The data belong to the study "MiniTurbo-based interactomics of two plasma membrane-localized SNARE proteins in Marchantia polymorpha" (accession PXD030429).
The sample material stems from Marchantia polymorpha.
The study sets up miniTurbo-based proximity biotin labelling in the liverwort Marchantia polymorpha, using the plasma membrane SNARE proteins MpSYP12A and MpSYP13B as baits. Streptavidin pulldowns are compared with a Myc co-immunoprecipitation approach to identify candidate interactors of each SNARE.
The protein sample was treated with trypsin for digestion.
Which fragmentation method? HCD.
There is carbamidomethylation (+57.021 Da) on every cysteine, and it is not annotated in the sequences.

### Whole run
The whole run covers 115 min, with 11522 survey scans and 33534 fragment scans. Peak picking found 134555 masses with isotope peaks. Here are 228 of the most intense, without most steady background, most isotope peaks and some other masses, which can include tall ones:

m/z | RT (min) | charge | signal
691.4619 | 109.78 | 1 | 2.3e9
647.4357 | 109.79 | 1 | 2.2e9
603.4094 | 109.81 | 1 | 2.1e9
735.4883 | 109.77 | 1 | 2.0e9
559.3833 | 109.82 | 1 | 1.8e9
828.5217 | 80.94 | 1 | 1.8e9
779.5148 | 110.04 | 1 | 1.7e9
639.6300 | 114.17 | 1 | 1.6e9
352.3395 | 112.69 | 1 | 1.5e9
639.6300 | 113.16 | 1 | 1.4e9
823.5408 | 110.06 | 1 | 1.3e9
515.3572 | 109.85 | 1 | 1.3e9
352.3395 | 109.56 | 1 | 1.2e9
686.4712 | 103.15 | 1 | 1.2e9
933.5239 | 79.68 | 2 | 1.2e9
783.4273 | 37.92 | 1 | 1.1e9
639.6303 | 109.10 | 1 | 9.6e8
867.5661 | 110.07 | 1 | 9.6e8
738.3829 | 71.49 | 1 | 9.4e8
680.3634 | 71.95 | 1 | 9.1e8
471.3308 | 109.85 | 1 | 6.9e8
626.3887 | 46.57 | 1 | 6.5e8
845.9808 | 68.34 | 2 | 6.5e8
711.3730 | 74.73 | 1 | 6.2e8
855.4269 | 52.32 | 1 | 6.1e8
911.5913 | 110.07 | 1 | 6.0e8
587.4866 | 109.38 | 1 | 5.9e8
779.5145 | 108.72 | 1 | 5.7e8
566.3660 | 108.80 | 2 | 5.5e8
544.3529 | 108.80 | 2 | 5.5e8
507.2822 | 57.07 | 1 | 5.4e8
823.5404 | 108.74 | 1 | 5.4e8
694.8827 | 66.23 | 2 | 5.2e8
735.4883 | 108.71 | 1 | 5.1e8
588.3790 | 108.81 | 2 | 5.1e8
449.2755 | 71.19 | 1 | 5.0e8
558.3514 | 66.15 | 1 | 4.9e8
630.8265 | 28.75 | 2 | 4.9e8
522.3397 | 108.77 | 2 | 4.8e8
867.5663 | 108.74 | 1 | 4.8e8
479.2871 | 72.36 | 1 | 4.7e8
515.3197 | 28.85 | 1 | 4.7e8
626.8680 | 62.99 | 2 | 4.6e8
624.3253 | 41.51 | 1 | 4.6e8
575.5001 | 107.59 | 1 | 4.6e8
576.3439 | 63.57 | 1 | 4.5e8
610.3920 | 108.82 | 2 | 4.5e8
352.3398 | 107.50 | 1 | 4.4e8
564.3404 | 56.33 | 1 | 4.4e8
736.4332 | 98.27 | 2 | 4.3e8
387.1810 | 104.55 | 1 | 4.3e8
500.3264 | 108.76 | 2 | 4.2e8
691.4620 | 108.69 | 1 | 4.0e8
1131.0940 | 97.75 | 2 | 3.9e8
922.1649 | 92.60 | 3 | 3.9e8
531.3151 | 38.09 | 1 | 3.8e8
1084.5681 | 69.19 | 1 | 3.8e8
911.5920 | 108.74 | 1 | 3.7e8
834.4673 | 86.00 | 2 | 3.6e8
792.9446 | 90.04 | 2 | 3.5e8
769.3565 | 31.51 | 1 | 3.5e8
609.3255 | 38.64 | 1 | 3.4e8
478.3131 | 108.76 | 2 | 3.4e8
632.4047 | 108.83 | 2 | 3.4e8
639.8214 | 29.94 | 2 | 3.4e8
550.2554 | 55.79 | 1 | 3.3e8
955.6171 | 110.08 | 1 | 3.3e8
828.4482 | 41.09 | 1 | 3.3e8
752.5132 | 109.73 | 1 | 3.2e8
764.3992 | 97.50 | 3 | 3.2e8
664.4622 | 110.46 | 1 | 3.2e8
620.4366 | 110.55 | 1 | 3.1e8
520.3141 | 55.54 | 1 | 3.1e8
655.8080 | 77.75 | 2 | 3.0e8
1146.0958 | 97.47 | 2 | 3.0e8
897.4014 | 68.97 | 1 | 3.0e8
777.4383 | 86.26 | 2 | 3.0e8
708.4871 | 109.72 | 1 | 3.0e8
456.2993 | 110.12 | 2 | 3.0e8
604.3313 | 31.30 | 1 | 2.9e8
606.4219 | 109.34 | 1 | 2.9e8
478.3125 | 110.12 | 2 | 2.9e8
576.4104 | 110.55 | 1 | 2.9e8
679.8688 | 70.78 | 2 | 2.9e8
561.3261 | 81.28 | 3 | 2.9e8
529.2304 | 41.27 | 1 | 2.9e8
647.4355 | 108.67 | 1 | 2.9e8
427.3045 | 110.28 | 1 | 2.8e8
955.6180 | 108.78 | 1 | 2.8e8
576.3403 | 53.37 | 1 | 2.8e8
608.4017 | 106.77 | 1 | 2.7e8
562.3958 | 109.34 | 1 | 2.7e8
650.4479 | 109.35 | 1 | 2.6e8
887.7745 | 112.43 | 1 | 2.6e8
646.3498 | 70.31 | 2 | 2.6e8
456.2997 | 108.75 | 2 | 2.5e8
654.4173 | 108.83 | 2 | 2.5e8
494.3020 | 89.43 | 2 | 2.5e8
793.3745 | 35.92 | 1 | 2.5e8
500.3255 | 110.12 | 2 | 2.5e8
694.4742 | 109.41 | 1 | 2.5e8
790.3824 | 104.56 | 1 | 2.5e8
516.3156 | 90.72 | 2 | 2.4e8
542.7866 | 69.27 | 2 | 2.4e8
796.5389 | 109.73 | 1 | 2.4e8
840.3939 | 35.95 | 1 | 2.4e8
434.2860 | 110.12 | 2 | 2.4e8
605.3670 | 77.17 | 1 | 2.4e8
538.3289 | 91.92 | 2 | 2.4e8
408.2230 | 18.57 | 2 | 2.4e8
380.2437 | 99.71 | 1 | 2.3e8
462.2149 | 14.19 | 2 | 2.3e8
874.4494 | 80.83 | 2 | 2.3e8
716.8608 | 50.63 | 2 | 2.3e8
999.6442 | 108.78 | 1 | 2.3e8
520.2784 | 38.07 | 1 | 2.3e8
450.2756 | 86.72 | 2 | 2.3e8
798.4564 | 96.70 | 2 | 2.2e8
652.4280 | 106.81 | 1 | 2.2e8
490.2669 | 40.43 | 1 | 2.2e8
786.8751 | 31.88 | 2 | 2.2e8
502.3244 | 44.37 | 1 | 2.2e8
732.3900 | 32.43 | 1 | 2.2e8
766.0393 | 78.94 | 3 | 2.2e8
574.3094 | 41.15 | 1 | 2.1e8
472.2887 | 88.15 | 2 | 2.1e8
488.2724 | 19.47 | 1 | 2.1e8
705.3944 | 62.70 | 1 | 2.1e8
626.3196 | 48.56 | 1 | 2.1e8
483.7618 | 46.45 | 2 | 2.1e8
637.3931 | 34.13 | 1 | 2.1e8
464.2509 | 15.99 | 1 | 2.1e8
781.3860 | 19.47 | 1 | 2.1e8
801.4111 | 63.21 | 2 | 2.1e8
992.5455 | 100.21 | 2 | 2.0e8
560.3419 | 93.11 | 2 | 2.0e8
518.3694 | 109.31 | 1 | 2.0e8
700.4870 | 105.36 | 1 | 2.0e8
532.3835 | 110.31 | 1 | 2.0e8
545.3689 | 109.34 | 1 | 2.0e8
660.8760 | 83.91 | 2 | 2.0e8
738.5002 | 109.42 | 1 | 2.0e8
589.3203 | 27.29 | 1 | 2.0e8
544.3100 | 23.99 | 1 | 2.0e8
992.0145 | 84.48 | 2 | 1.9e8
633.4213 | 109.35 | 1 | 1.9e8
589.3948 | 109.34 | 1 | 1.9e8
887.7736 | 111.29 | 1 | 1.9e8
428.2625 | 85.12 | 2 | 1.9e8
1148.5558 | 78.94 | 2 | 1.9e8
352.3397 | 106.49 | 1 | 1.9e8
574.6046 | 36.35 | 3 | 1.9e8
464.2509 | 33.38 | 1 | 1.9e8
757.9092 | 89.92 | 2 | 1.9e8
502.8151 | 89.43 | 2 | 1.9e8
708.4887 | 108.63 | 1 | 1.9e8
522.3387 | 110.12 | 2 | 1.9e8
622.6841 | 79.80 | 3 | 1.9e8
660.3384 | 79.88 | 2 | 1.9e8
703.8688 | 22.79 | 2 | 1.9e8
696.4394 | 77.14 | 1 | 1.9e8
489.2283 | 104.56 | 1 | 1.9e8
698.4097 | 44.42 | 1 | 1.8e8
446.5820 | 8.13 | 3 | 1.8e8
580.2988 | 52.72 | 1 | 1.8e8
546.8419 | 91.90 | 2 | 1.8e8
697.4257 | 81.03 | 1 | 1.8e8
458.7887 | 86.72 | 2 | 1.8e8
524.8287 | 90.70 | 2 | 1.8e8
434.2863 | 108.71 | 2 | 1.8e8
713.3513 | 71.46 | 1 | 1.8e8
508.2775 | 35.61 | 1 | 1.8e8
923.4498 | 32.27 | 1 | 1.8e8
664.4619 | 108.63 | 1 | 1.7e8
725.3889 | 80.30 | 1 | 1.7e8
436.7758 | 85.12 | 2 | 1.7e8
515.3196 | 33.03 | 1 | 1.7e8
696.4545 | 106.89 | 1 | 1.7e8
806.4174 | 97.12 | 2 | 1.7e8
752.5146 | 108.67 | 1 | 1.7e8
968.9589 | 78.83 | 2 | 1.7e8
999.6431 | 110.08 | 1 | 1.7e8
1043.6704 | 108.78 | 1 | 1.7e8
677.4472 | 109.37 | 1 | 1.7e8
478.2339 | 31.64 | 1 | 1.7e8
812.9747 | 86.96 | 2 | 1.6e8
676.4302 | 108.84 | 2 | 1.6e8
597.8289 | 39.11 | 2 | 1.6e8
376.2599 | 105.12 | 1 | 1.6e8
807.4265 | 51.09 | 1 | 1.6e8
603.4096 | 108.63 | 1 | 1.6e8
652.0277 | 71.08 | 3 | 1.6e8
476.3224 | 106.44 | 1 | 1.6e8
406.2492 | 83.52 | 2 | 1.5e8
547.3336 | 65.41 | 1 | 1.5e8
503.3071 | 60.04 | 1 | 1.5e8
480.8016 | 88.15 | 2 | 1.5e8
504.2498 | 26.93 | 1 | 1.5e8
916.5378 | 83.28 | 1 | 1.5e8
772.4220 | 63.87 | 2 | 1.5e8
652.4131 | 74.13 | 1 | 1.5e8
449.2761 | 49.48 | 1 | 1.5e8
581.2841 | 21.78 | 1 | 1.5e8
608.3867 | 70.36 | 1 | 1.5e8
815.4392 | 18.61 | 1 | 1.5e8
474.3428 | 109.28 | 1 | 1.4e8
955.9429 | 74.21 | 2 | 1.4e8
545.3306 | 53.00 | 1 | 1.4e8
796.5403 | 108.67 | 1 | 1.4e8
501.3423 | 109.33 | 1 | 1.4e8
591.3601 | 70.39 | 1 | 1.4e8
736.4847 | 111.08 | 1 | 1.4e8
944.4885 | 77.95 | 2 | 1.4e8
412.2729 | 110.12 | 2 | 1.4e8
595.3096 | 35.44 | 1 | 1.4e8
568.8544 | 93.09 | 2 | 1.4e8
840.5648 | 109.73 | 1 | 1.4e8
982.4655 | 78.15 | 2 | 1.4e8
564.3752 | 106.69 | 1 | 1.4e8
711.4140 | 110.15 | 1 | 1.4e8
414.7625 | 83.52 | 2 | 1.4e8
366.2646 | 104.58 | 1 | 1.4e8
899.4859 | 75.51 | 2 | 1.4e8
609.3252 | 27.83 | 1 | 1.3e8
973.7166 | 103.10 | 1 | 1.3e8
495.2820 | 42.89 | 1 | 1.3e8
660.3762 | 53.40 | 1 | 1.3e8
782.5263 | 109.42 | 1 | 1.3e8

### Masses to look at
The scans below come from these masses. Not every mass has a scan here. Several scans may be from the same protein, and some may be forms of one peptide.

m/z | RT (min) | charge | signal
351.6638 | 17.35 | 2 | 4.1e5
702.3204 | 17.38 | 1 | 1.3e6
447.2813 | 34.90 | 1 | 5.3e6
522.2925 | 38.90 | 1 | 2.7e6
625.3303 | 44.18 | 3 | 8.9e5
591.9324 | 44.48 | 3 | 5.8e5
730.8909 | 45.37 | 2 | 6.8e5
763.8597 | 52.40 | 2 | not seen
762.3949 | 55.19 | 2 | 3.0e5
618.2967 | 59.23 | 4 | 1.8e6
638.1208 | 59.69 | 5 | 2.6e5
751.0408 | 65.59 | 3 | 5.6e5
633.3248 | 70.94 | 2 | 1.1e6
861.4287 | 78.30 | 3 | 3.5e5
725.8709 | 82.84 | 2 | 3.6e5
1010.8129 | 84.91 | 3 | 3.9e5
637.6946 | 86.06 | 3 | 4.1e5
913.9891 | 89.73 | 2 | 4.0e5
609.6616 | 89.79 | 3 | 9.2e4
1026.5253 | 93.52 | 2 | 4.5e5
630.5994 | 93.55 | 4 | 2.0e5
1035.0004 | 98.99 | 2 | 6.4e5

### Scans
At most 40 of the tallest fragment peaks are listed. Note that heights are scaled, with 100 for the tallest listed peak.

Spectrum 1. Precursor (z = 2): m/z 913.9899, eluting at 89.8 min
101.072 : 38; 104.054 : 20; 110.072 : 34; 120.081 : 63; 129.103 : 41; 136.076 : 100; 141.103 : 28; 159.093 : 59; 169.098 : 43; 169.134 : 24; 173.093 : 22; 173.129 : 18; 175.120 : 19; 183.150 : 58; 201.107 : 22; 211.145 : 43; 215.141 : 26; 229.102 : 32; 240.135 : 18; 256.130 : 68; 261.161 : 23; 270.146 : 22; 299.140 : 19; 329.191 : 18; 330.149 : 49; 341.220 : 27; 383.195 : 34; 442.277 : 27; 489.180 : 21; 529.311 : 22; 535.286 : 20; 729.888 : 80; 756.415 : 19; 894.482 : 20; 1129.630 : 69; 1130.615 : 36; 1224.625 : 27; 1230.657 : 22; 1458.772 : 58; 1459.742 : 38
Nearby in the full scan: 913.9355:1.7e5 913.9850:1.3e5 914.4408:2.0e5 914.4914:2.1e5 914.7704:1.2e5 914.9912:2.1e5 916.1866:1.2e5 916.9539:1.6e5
Identified fragments: [(175.120, "y1"), (1129.630, "y11"), (1458.772, "y14"), (729.888, "y14(2+)"), (256.130, "b3"), (330.149, "internal PMT"), (104.054, "imm(M)")]
Candidate: SAPLPMTPLESLASSAVR (very likely, 90%)

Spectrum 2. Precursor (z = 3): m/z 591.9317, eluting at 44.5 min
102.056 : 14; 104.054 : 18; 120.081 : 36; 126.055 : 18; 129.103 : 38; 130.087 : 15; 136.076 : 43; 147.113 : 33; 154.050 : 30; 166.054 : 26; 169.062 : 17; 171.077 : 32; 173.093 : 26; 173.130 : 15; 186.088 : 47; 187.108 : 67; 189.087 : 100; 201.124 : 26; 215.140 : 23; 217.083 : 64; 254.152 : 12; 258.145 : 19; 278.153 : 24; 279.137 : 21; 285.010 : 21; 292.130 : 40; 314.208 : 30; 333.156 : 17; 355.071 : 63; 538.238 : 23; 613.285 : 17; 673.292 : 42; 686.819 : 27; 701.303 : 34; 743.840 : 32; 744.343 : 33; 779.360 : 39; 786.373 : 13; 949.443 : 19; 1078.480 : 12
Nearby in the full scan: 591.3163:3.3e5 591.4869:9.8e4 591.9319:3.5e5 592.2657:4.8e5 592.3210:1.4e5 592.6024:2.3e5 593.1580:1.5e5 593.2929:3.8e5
Identified fragments: [(147.113, "y1"), (949.443, "y8"), (613.285, "y10(2+)"), (686.819, "y11(2+)"), (779.360, "y13(2+)"), (217.083, "b2"), (129.103, "y1-H2O"), (130.087, "y1-NH3"), (258.145, "y2-H2O"), (189.087, "a2"), (333.156, "internal GQF"), (102.056, "imm(E)"), (120.081, "imm(F)")]
Candidate: SEGQFFEAEKESEEK (very likely, 90%)

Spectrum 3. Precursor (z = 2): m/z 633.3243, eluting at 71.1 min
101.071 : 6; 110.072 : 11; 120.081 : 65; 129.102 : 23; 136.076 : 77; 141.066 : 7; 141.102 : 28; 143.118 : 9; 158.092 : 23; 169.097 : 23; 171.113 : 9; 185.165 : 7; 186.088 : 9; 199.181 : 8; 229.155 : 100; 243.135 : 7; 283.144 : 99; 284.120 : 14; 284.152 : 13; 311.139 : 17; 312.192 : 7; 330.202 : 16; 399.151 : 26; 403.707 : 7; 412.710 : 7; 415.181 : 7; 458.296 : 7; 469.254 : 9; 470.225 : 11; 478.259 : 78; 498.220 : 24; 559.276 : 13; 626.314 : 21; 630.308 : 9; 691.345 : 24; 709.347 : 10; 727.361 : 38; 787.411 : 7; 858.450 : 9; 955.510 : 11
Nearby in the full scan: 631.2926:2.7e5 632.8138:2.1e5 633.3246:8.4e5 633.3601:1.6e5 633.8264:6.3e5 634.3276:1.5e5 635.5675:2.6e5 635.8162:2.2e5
Identified fragments: [(229.155, "y2"), (330.202, "y3"), (458.296, "y4"), (787.411, "y7"), (858.450, "y8"), (955.510, "y9"), (478.259, "y9(2+)"), (311.139, "b2"), (312.192, "y3-H2O"), (469.254, "y9-H2O(2+)"), (283.144, "a2"), (141.102, "internal PA-CO"), (169.097, "internal PA"), (399.151, "internal PADD"), (498.220, "internal PADDV"), (626.314, "internal PADDVK"), (120.081, "imm(F)"), (136.076, "imm(Y)")]
Candidate: FYPADDVKTPL (near certain, 99%)

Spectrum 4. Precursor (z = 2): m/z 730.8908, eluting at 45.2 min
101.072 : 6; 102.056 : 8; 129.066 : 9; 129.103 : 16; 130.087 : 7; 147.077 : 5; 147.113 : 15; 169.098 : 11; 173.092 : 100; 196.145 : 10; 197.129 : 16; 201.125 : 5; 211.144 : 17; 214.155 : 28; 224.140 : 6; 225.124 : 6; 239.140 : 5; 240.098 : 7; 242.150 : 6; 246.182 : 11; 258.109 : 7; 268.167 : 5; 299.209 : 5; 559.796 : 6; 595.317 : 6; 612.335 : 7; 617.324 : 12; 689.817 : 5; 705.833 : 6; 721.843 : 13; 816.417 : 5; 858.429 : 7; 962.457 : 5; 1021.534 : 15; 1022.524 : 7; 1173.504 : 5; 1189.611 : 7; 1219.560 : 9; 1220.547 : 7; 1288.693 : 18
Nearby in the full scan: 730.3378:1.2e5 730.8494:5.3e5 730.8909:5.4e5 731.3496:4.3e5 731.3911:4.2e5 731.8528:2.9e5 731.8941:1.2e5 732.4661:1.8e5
Identified fragments: [(173.092, "y2"), (299.209, "b3"), (612.335, "b6"), (1021.534, "b11"), (559.796, "b12(2+)"), (1189.611, "b13"), (595.317, "b13(2+)"), (1288.693, "b14"), (211.144, "b2-NH3"), (169.098, "internal AP"), (197.129, "internal VP"), (268.167, "internal VAP")]
Candidate: KVAPTDGPSPAPAVPG (very likely, 90%)

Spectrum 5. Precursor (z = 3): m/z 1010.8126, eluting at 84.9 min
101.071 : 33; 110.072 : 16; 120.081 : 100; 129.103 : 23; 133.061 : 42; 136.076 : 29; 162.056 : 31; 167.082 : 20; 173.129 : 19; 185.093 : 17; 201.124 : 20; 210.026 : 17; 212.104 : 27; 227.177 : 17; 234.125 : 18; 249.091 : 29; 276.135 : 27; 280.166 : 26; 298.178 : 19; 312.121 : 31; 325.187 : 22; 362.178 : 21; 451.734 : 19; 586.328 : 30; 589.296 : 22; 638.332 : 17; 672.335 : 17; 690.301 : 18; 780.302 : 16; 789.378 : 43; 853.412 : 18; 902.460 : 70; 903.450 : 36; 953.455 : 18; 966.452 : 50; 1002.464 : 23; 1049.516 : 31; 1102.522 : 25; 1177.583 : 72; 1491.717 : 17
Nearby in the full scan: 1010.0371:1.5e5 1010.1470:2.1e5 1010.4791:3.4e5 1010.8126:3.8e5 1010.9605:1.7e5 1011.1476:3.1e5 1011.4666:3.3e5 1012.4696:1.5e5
Identified fragments: no assignments
Candidate: none found

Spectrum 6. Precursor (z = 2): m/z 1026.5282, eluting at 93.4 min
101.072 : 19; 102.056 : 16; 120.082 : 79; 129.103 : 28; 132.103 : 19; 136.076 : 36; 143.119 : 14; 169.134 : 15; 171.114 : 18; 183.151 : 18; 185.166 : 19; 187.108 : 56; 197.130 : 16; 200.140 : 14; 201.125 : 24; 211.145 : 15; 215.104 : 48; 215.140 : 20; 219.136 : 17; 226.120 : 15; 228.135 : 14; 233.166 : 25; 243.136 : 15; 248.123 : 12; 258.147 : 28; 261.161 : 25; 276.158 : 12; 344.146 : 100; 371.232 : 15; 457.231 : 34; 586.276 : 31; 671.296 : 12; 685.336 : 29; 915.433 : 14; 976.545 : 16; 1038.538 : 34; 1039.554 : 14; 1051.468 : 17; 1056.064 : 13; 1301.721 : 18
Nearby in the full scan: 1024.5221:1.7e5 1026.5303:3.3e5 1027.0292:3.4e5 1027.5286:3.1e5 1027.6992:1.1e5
Identified fragments: [(132.103, "y1"), (219.136, "y2"), (276.158, "y3"), (1038.538, "y10"), (215.104, "b2"), (344.146, "b3"), (457.231, "b4"), (586.276, "b5"), (685.336, "b6"), (915.433, "b8"), (201.125, "y2-H2O"), (258.147, "y3-H2O"), (371.232, "y4-H2O"), (187.108, "a2"), (143.119, "internal LG-CO"), (171.114, "internal LG"), (215.140, "internal EI-CO"), (233.166, "internal FL-CO"), (243.136, "internal EI"), (261.161, "internal FL"), (102.056, "imm(E)"), (120.082, "imm(F)")]
Candidate: DVEIEVETVDKTGTFLGSL (near certain, 99%)

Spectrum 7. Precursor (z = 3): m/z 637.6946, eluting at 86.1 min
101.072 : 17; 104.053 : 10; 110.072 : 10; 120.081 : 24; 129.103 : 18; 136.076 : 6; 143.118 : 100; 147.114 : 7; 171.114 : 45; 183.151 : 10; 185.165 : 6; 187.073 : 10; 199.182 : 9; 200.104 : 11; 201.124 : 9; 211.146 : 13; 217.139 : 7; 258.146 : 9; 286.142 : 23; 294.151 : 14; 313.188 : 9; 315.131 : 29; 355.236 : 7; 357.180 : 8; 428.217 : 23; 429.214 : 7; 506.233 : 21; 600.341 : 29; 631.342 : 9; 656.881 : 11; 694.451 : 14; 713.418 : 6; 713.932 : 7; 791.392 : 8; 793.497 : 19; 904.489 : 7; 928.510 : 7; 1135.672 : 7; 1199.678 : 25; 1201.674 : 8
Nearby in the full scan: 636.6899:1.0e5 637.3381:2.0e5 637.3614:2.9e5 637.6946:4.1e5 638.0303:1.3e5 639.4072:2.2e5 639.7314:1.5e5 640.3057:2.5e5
Identified fragments: [(147.114, "y1"), (294.151, "y2"), (506.233, "y4"), (1199.678, "y10"), (600.341, "y10(2+)"), (656.881, "y11(2+)"), (713.418, "y12(2+)"), (171.114, "b2"), (286.142, "b3"), (357.180, "b4"), (129.103, "y1-H2O"), (1135.672, "y10-CH4SO"), (143.118, "a2"), (258.146, "a3"), (183.151, "internal LP-CO"), (187.073, "internal DA"), (200.104, "internal AQ"), (211.146, "internal LP"), (313.188, "internal AQL"), (315.131, "internal DAQ"), (355.236, "internal QLL"), (428.217, "internal DAQL"), (694.451, "internal PLIEKI"), (101.072, "imm(Q)"), (104.053, "imm(M)")]
Candidate: AVDAQLLPLIEKIPDM(ox)K picked at isotope +1 (near certain, 99%)

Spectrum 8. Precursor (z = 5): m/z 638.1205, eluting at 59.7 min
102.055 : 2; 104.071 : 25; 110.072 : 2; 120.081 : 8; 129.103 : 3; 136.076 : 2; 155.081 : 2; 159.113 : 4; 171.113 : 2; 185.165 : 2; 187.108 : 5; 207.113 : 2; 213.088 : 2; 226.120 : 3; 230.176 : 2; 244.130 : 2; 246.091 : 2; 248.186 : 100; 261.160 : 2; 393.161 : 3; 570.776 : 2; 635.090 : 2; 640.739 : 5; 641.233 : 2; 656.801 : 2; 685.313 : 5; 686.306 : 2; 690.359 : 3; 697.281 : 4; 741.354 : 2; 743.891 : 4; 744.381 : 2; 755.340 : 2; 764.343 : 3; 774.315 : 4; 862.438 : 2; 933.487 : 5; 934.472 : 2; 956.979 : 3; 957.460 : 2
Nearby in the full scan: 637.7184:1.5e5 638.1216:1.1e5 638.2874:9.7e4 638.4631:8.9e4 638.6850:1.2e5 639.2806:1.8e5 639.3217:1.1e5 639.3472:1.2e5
Identified fragments: [(690.359, "y6"), (743.891, "y13(2+)"), (956.979, "y17(2+)"), (187.108, "b2"), (744.381, "b7-NH3"), (159.113, "a2"), (102.055, "imm(E)"), (120.081, "imm(F)")]
Candidate: VSFSSPRPSGAAGAPDVDPDEKQAKPPSFSR picked at isotope +2 (toss-up, 60%) or other (toss-up, 40%)

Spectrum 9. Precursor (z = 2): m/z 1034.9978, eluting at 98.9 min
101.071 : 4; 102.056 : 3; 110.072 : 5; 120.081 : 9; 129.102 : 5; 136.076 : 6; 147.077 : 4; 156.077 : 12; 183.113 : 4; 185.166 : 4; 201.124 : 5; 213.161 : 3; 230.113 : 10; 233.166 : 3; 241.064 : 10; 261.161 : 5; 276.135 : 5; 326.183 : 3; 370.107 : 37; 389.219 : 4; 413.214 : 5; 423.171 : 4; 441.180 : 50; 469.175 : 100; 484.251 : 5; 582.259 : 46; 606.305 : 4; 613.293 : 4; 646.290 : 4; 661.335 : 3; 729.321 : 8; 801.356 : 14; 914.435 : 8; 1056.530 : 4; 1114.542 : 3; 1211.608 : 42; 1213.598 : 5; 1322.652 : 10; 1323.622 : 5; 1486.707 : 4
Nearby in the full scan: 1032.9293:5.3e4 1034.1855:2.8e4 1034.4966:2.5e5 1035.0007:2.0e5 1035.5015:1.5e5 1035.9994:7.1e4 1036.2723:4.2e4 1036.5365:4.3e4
Identified fragments: no assignments
Candidate: no peptide assigned

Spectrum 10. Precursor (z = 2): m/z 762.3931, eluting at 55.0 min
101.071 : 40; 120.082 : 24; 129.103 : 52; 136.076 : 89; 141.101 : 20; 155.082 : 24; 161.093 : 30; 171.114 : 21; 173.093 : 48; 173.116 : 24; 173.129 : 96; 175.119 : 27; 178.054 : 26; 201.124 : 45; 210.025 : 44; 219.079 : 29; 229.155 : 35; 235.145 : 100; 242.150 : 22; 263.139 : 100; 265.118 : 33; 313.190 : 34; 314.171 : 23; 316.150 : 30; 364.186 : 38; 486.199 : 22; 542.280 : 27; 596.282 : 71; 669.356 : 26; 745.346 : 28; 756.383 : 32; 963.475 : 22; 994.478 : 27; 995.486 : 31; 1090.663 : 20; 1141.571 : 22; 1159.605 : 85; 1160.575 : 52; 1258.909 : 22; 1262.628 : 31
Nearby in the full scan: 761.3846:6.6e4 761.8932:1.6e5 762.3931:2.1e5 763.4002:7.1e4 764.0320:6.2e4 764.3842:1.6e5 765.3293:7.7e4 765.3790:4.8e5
Identified fragments: no assignments
Candidate: no peptide assigned

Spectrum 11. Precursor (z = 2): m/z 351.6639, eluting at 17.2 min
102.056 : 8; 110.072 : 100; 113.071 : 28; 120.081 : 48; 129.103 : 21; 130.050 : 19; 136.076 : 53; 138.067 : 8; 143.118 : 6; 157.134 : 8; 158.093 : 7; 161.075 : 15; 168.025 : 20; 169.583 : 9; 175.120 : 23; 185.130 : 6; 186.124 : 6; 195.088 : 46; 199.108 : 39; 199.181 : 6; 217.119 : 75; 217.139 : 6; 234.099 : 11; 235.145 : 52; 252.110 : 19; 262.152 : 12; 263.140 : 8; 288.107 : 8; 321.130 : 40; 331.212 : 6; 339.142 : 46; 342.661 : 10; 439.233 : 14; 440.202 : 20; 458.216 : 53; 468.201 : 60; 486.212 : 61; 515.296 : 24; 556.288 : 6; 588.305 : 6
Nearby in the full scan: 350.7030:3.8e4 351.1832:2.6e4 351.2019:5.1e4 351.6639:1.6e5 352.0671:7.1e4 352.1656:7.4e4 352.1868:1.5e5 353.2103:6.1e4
Identified fragments: [(217.119, "y2"), (195.088, "b2"), (252.110, "b3"), (339.142, "b4"), (486.212, "b5"), (102.056, "y1-H2O"), (199.108, "y2-H2O"), (234.099, "b3-H2O"), (321.130, "b4-H2O"), (468.201, "b5-H2O"), (458.216, "a5"), (342.661, "precursor-H2O(2+)"), (110.072, "imm(H)"), (120.081, "imm(F)")]
Candidate: HGGSFPT (very likely, 90%)

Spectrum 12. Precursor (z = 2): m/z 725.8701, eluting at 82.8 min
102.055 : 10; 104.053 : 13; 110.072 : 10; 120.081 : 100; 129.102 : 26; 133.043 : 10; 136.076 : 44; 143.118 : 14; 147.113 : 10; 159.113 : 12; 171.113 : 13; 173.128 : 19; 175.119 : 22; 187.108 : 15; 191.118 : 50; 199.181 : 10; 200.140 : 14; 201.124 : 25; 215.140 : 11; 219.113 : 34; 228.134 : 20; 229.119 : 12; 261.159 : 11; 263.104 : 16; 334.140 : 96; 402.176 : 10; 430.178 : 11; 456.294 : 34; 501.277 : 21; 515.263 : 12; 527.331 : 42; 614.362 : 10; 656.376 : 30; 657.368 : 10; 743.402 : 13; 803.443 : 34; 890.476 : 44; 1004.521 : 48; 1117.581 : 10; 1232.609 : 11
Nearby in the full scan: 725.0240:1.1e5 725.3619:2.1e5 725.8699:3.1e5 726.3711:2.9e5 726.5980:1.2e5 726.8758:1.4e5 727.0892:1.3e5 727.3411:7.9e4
Identified fragments: [(175.119, "y1"), (456.294, "y4"), (527.331, "y5"), (656.376, "y6"), (803.443, "y7"), (890.476, "y8"), (1004.521, "y9"), (219.113, "b2"), (334.140, "b3"), (191.118, "a2"), (200.140, "internal LN-CO"), (201.124, "internal DL-CO"), (228.134, "internal LN"), (229.119, "internal DL"), (263.104, "internal FD"), (102.055, "imm(E)"), (120.081, "imm(F)")]
Candidate: AFDLNSFEAPIAR (near certain, 99%)

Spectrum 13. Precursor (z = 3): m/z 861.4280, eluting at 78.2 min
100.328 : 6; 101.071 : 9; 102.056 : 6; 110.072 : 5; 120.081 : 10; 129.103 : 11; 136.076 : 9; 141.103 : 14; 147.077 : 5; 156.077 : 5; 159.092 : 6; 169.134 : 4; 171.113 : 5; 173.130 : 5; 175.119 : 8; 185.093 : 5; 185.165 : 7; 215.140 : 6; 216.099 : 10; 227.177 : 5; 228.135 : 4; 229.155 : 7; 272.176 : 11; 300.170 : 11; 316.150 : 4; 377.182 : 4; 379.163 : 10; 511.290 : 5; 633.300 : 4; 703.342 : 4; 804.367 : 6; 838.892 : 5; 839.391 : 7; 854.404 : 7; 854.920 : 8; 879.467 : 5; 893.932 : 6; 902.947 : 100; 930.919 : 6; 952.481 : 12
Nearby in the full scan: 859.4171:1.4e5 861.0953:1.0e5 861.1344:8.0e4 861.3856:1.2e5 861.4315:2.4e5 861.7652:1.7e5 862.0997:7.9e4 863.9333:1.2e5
Identified fragments: [(854.404, "y16(2+)"), (902.947, "y17(2+)"), (952.481, "y18(2+)"), (300.170, "b2"), (129.103, "y1-H2O"), (893.932, "y17-H2O(2+)"), (272.176, "a2"), (216.099, "internal TN"), (377.182, "internal NYV"), (379.163, "internal TNY"), (120.081, "imm(F)"), (136.076, "imm(Y)"), (159.092, "imm(W)")]
Candidate: LWTNYVPPVSNSTAIRDDNFSGK picked at isotope +1 (toss-up, 60%) or other (toss-up, 40%)

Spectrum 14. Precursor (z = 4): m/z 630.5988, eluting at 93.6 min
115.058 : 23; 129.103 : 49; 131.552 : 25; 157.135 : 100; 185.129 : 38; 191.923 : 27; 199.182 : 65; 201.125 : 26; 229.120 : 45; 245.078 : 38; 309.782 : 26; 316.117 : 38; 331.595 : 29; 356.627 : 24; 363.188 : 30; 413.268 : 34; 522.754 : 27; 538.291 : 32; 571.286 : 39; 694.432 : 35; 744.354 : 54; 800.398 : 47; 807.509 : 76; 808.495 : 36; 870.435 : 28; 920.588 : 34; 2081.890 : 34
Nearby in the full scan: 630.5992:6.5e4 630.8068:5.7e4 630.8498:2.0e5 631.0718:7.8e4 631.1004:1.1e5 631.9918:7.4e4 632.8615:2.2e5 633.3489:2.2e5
Identified fragments: [(363.188, "y3"), (571.286, "y5"), (870.435, "y8"), (800.398, "y15(2+)"), (185.129, "b2"), (694.432, "b7"), (807.509, "b8"), (920.588, "b9"), (129.103, "y1-H2O"), (157.135, "a2"), (201.125, "internal LD-CO"), (229.120, "internal LD"), (245.078, "internal DE"), (316.117, "internal DEA")]
Candidate: AILKNPGILLLDEATSALDAHSEK (very likely, 90%)

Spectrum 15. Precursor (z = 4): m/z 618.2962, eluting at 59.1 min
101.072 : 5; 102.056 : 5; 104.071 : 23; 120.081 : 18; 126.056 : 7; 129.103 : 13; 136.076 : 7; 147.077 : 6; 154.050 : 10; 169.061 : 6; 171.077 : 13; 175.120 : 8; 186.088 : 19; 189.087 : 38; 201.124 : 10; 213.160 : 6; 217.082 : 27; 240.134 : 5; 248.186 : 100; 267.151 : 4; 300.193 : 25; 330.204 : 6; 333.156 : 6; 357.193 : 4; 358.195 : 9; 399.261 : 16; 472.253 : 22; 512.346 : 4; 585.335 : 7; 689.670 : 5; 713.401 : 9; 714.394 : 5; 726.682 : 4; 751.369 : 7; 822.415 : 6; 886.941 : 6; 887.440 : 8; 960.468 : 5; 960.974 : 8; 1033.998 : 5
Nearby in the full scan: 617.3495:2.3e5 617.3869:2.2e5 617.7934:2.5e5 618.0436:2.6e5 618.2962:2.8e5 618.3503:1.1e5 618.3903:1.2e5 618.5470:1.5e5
Identified fragments: [(175.120, "y1"), (472.253, "y4"), (585.335, "y5"), (713.401, "y6"), (822.415, "y14(2+)"), (886.941, "y15(2+)"), (960.468, "y16(2+)"), (1033.998, "y17(2+)"), (689.670, "y17(3+)"), (751.369, "y19(3+)"), (217.082, "b2"), (357.193, "y3-H2O"), (189.087, "a2"), (333.156, "internal GQF"), (101.072, "imm(Q)"), (102.056, "imm(E)"), (120.081, "imm(F)"), (887.440, "y15(2+) M+1"), (960.974, "y16(2+) M+1")]
Candidate: SEGQFFEAEKESEEKQLPAER picked at isotope +2 (very likely, 90%)

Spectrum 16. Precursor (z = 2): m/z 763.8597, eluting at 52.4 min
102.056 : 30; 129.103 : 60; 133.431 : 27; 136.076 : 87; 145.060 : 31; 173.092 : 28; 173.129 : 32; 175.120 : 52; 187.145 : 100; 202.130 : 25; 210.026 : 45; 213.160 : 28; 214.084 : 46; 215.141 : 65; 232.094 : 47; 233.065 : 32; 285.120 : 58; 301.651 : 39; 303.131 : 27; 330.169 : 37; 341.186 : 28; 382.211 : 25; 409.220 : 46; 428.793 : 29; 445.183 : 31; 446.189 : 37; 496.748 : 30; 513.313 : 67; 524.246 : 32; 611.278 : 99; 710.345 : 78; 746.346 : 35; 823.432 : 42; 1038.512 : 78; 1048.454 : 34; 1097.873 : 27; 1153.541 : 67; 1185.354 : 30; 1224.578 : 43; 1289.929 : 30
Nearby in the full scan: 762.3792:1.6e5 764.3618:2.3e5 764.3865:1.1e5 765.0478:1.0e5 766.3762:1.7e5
Identified fragments: [(175.120, "y1"), (409.220, "y3"), (524.246, "y4"), (611.278, "y5"), (710.345, "y6"), (823.432, "y7"), (1038.512, "y9"), (1153.541, "y10"), (1224.578, "y11"), (145.060, "b2"), (232.094, "b3"), (303.131, "b4"), (214.084, "b3-H2O"), (285.120, "b4-H2O"), (213.160, "internal LV"), (136.076, "imm(Y)")]
Candidate: SGSAADSQLVSDYAR (near certain, 99%)

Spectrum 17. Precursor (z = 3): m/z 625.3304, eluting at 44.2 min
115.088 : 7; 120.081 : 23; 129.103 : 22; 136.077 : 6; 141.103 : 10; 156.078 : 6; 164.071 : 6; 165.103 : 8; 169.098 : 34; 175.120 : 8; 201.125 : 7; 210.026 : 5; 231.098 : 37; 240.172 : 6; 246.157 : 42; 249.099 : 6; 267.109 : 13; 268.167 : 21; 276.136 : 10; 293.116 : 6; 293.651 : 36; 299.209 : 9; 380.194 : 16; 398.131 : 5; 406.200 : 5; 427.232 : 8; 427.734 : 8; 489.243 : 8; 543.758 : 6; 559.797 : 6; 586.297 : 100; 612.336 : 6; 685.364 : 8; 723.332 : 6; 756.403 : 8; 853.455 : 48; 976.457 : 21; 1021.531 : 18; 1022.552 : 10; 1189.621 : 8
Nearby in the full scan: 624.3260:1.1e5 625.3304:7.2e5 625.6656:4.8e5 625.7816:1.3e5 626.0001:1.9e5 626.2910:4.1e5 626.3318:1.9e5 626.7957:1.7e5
Against scan 4, this peptide measures about 413.20 Da heavier. Shared peaks include that scan's b3, b6, b11, b12(2+) and b13. Moved by the same mass: scan 4's y2 to 586.297 (y6 here).
Identified fragments: [(175.120, "y1"), (246.157, "y2"), (489.243, "y5"), (586.297, "y6"), (293.651, "y6(2+)"), (685.364, "y7"), (756.403, "y8"), (299.209, "b3"), (612.336, "b6"), (853.455, "b9"), (427.232, "b9(2+)"), (1021.531, "b11"), (559.797, "b12(2+)"), (1189.621, "b13"), (141.103, "b3-H2O(2+)"), (169.098, "internal AP"), (268.167, "internal VAP"), (427.734, "b9(2+) M+1")]
Candidate: KVAPTDGPSPAPAVPGADAR (near certain, 99%)

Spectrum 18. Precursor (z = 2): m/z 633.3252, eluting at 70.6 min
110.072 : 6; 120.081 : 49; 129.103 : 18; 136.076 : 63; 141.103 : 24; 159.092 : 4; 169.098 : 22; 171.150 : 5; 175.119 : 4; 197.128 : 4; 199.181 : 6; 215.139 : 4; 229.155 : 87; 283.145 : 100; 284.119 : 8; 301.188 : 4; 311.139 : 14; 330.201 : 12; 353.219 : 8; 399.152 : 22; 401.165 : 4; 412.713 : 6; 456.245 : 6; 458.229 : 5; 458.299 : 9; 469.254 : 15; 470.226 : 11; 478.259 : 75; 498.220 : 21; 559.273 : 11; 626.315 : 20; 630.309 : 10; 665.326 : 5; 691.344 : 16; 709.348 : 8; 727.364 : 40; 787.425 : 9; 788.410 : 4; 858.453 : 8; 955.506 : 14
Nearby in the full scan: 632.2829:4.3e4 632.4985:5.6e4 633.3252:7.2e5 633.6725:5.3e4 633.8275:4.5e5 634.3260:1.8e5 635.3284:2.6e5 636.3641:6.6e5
Same precursor as scan 3. Shared peaks include that scan's b2, y2, y3, y4, y7, y8, y9 and y9(2+).
Identified fragments: [(229.155, "y2"), (330.201, "y3"), (458.299, "y4"), (787.425, "y7"), (858.453, "y8"), (955.506, "y9"), (478.259, "y9(2+)"), (311.139, "b2"), (469.254, "y9-H2O(2+)"), (559.273, "b10-NH3(2+)"), (283.145, "a2"), (141.103, "internal PA-CO"), (169.098, "internal PA"), (399.152, "internal PADD"), (401.165, "internal ADDV"), (458.229, "internal DDVK"), (498.220, "internal PADDV"), (626.315, "internal PADDVK"), (120.081, "imm(F)"), (136.076, "imm(Y)")]
Candidate: FYPADDVKTPL (near certain, 99%)

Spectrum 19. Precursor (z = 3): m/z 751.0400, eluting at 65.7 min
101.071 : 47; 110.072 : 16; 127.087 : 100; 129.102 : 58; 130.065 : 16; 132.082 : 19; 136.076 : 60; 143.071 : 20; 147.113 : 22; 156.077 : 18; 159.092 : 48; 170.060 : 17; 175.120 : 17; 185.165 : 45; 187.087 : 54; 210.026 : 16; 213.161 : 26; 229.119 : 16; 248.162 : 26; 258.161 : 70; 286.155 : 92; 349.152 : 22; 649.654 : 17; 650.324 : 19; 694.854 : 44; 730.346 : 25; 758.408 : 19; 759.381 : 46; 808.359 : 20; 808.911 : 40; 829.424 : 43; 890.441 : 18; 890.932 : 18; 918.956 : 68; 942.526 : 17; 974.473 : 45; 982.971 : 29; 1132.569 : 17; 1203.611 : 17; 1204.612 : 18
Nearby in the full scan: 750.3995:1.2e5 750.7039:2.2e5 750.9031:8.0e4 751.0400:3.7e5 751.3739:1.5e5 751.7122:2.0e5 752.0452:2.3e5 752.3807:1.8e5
Identified fragments: [(147.113, "y1"), (248.162, "y2"), (1132.569, "y11"), (1203.611, "y12"), (694.854, "y14(2+)"), (759.381, "y15(2+)"), (808.911, "y16(2+)"), (890.441, "y17(2+)"), (918.956, "y18(2+)"), (982.971, "y19(2+)"), (286.155, "b2"), (129.102, "y1-H2O"), (974.473, "y19-NH3(2+)"), (258.161, "a2"), (229.119, "internal VE"), (349.152, "internal QGY"), (101.071, "imm(Q)"), (136.076, "imm(Y)"), (159.092, "imm(W)"), (1204.612, "y12 M+1")]
Candidate: VWQGYVEGQAEEAKAAGEVTK picked at isotope +1 (near certain, 99%)

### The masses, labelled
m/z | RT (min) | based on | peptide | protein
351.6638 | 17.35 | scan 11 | HGGSFPT | Large ribosomal subunit protein uL6 N-terminal domain-containing protein (A0A176WI35)
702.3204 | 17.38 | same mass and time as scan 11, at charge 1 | HGGSFPT | Large ribosomal subunit protein uL6 N-terminal domain-containing protein (A0A176WI35)
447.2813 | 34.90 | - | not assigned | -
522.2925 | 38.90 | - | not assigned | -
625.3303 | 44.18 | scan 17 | KVAPTDGPSPAPAVPGADAR | Ribonuclease (A0A176W327)
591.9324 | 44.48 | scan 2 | SEGQFFEAEKESEEK | Large ribosomal subunit protein uL6 N-terminal domain-containing protein (A0A176WI35)
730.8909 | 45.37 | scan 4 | KVAPTDGPSPAPAVPG | Ribonuclease (A0A176W327)
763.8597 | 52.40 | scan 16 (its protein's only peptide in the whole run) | SGSAADSQLVSDYAR | Proteasome subunit beta (A0A176WGP5) (rests on one peptide)
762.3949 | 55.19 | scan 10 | not assigned | -
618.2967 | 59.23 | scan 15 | SEGQFFEAEKESEEKQLPAER picked at isotope +2 | Large ribosomal subunit protein uL6 N-terminal domain-containing protein (A0A176WI35)
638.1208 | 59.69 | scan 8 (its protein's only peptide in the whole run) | VSFSSPRPSGAAGAPDVDPDEKQAKPPSFSR picked at isotope +2 (uncertain) | Uncharacterized protein (A0A176WKF0), if the peptide is right (rests on one peptide)
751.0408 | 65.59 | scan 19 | VWQGYVEGQAEEAKAAGEVTK picked at isotope +1 | Ribonuclease (A0A176W327)
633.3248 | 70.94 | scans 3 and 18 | FYPADDVKTPL | Large ribosomal subunit protein uL6 N-terminal domain-containing protein (A0A176WI35)
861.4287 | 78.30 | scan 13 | LWTNYVPPVSNSTAIRDDNFSGK picked at isotope +1 (uncertain) | Ribonuclease (A0A176W327), if the peptide is right
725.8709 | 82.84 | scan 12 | AFDLNSFEAPIAR | Small ribosomal subunit protein mS23 (A0A176WQG6)
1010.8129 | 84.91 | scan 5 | not assigned | -
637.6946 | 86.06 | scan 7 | AVDAQLLPLIEKIPDM(ox)K picked at isotope +1 | Large ribosomal subunit protein uL6 N-terminal domain-containing protein (A0A176WI35)
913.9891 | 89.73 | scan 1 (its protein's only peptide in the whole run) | SAPLPMTPLESLASSAVR | Pyruvate kinase (A0A176W228) (rests on one peptide)
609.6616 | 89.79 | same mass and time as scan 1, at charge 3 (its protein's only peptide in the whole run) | SAPLPMTPLESLASSAVR | Pyruvate kinase (A0A176W228) (rests on one peptide)
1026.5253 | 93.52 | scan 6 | DVEIEVETVDKTGTFLGSL | Ribonuclease (A0A176W327)
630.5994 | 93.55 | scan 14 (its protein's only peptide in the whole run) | AILKNPGILLLDEATSALDAHSEK | Uncharacterized protein (A0A176WKF0) (rests on one peptide)
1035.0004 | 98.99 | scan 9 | not assigned | -

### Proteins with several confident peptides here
- Scans 2, 3, 7, 11, 15 and 18: 5 peptides of Large ribosomal subunit protein uL6 N-terminal domain-containing protein (AXG93_4421s1160, A0A176WI35). These scans cover residues 41-47, 64-74, 171-191 and 197-213 of its 233 residues.
- Scans 4, 6, 17 and 19: 4 peptides of Ribonuclease (AXG93_1027s1120, A0A176W327). These scans cover residues 463-482, 651-669 and 717-737 of its 994 residues. Scan 13 may belong here too.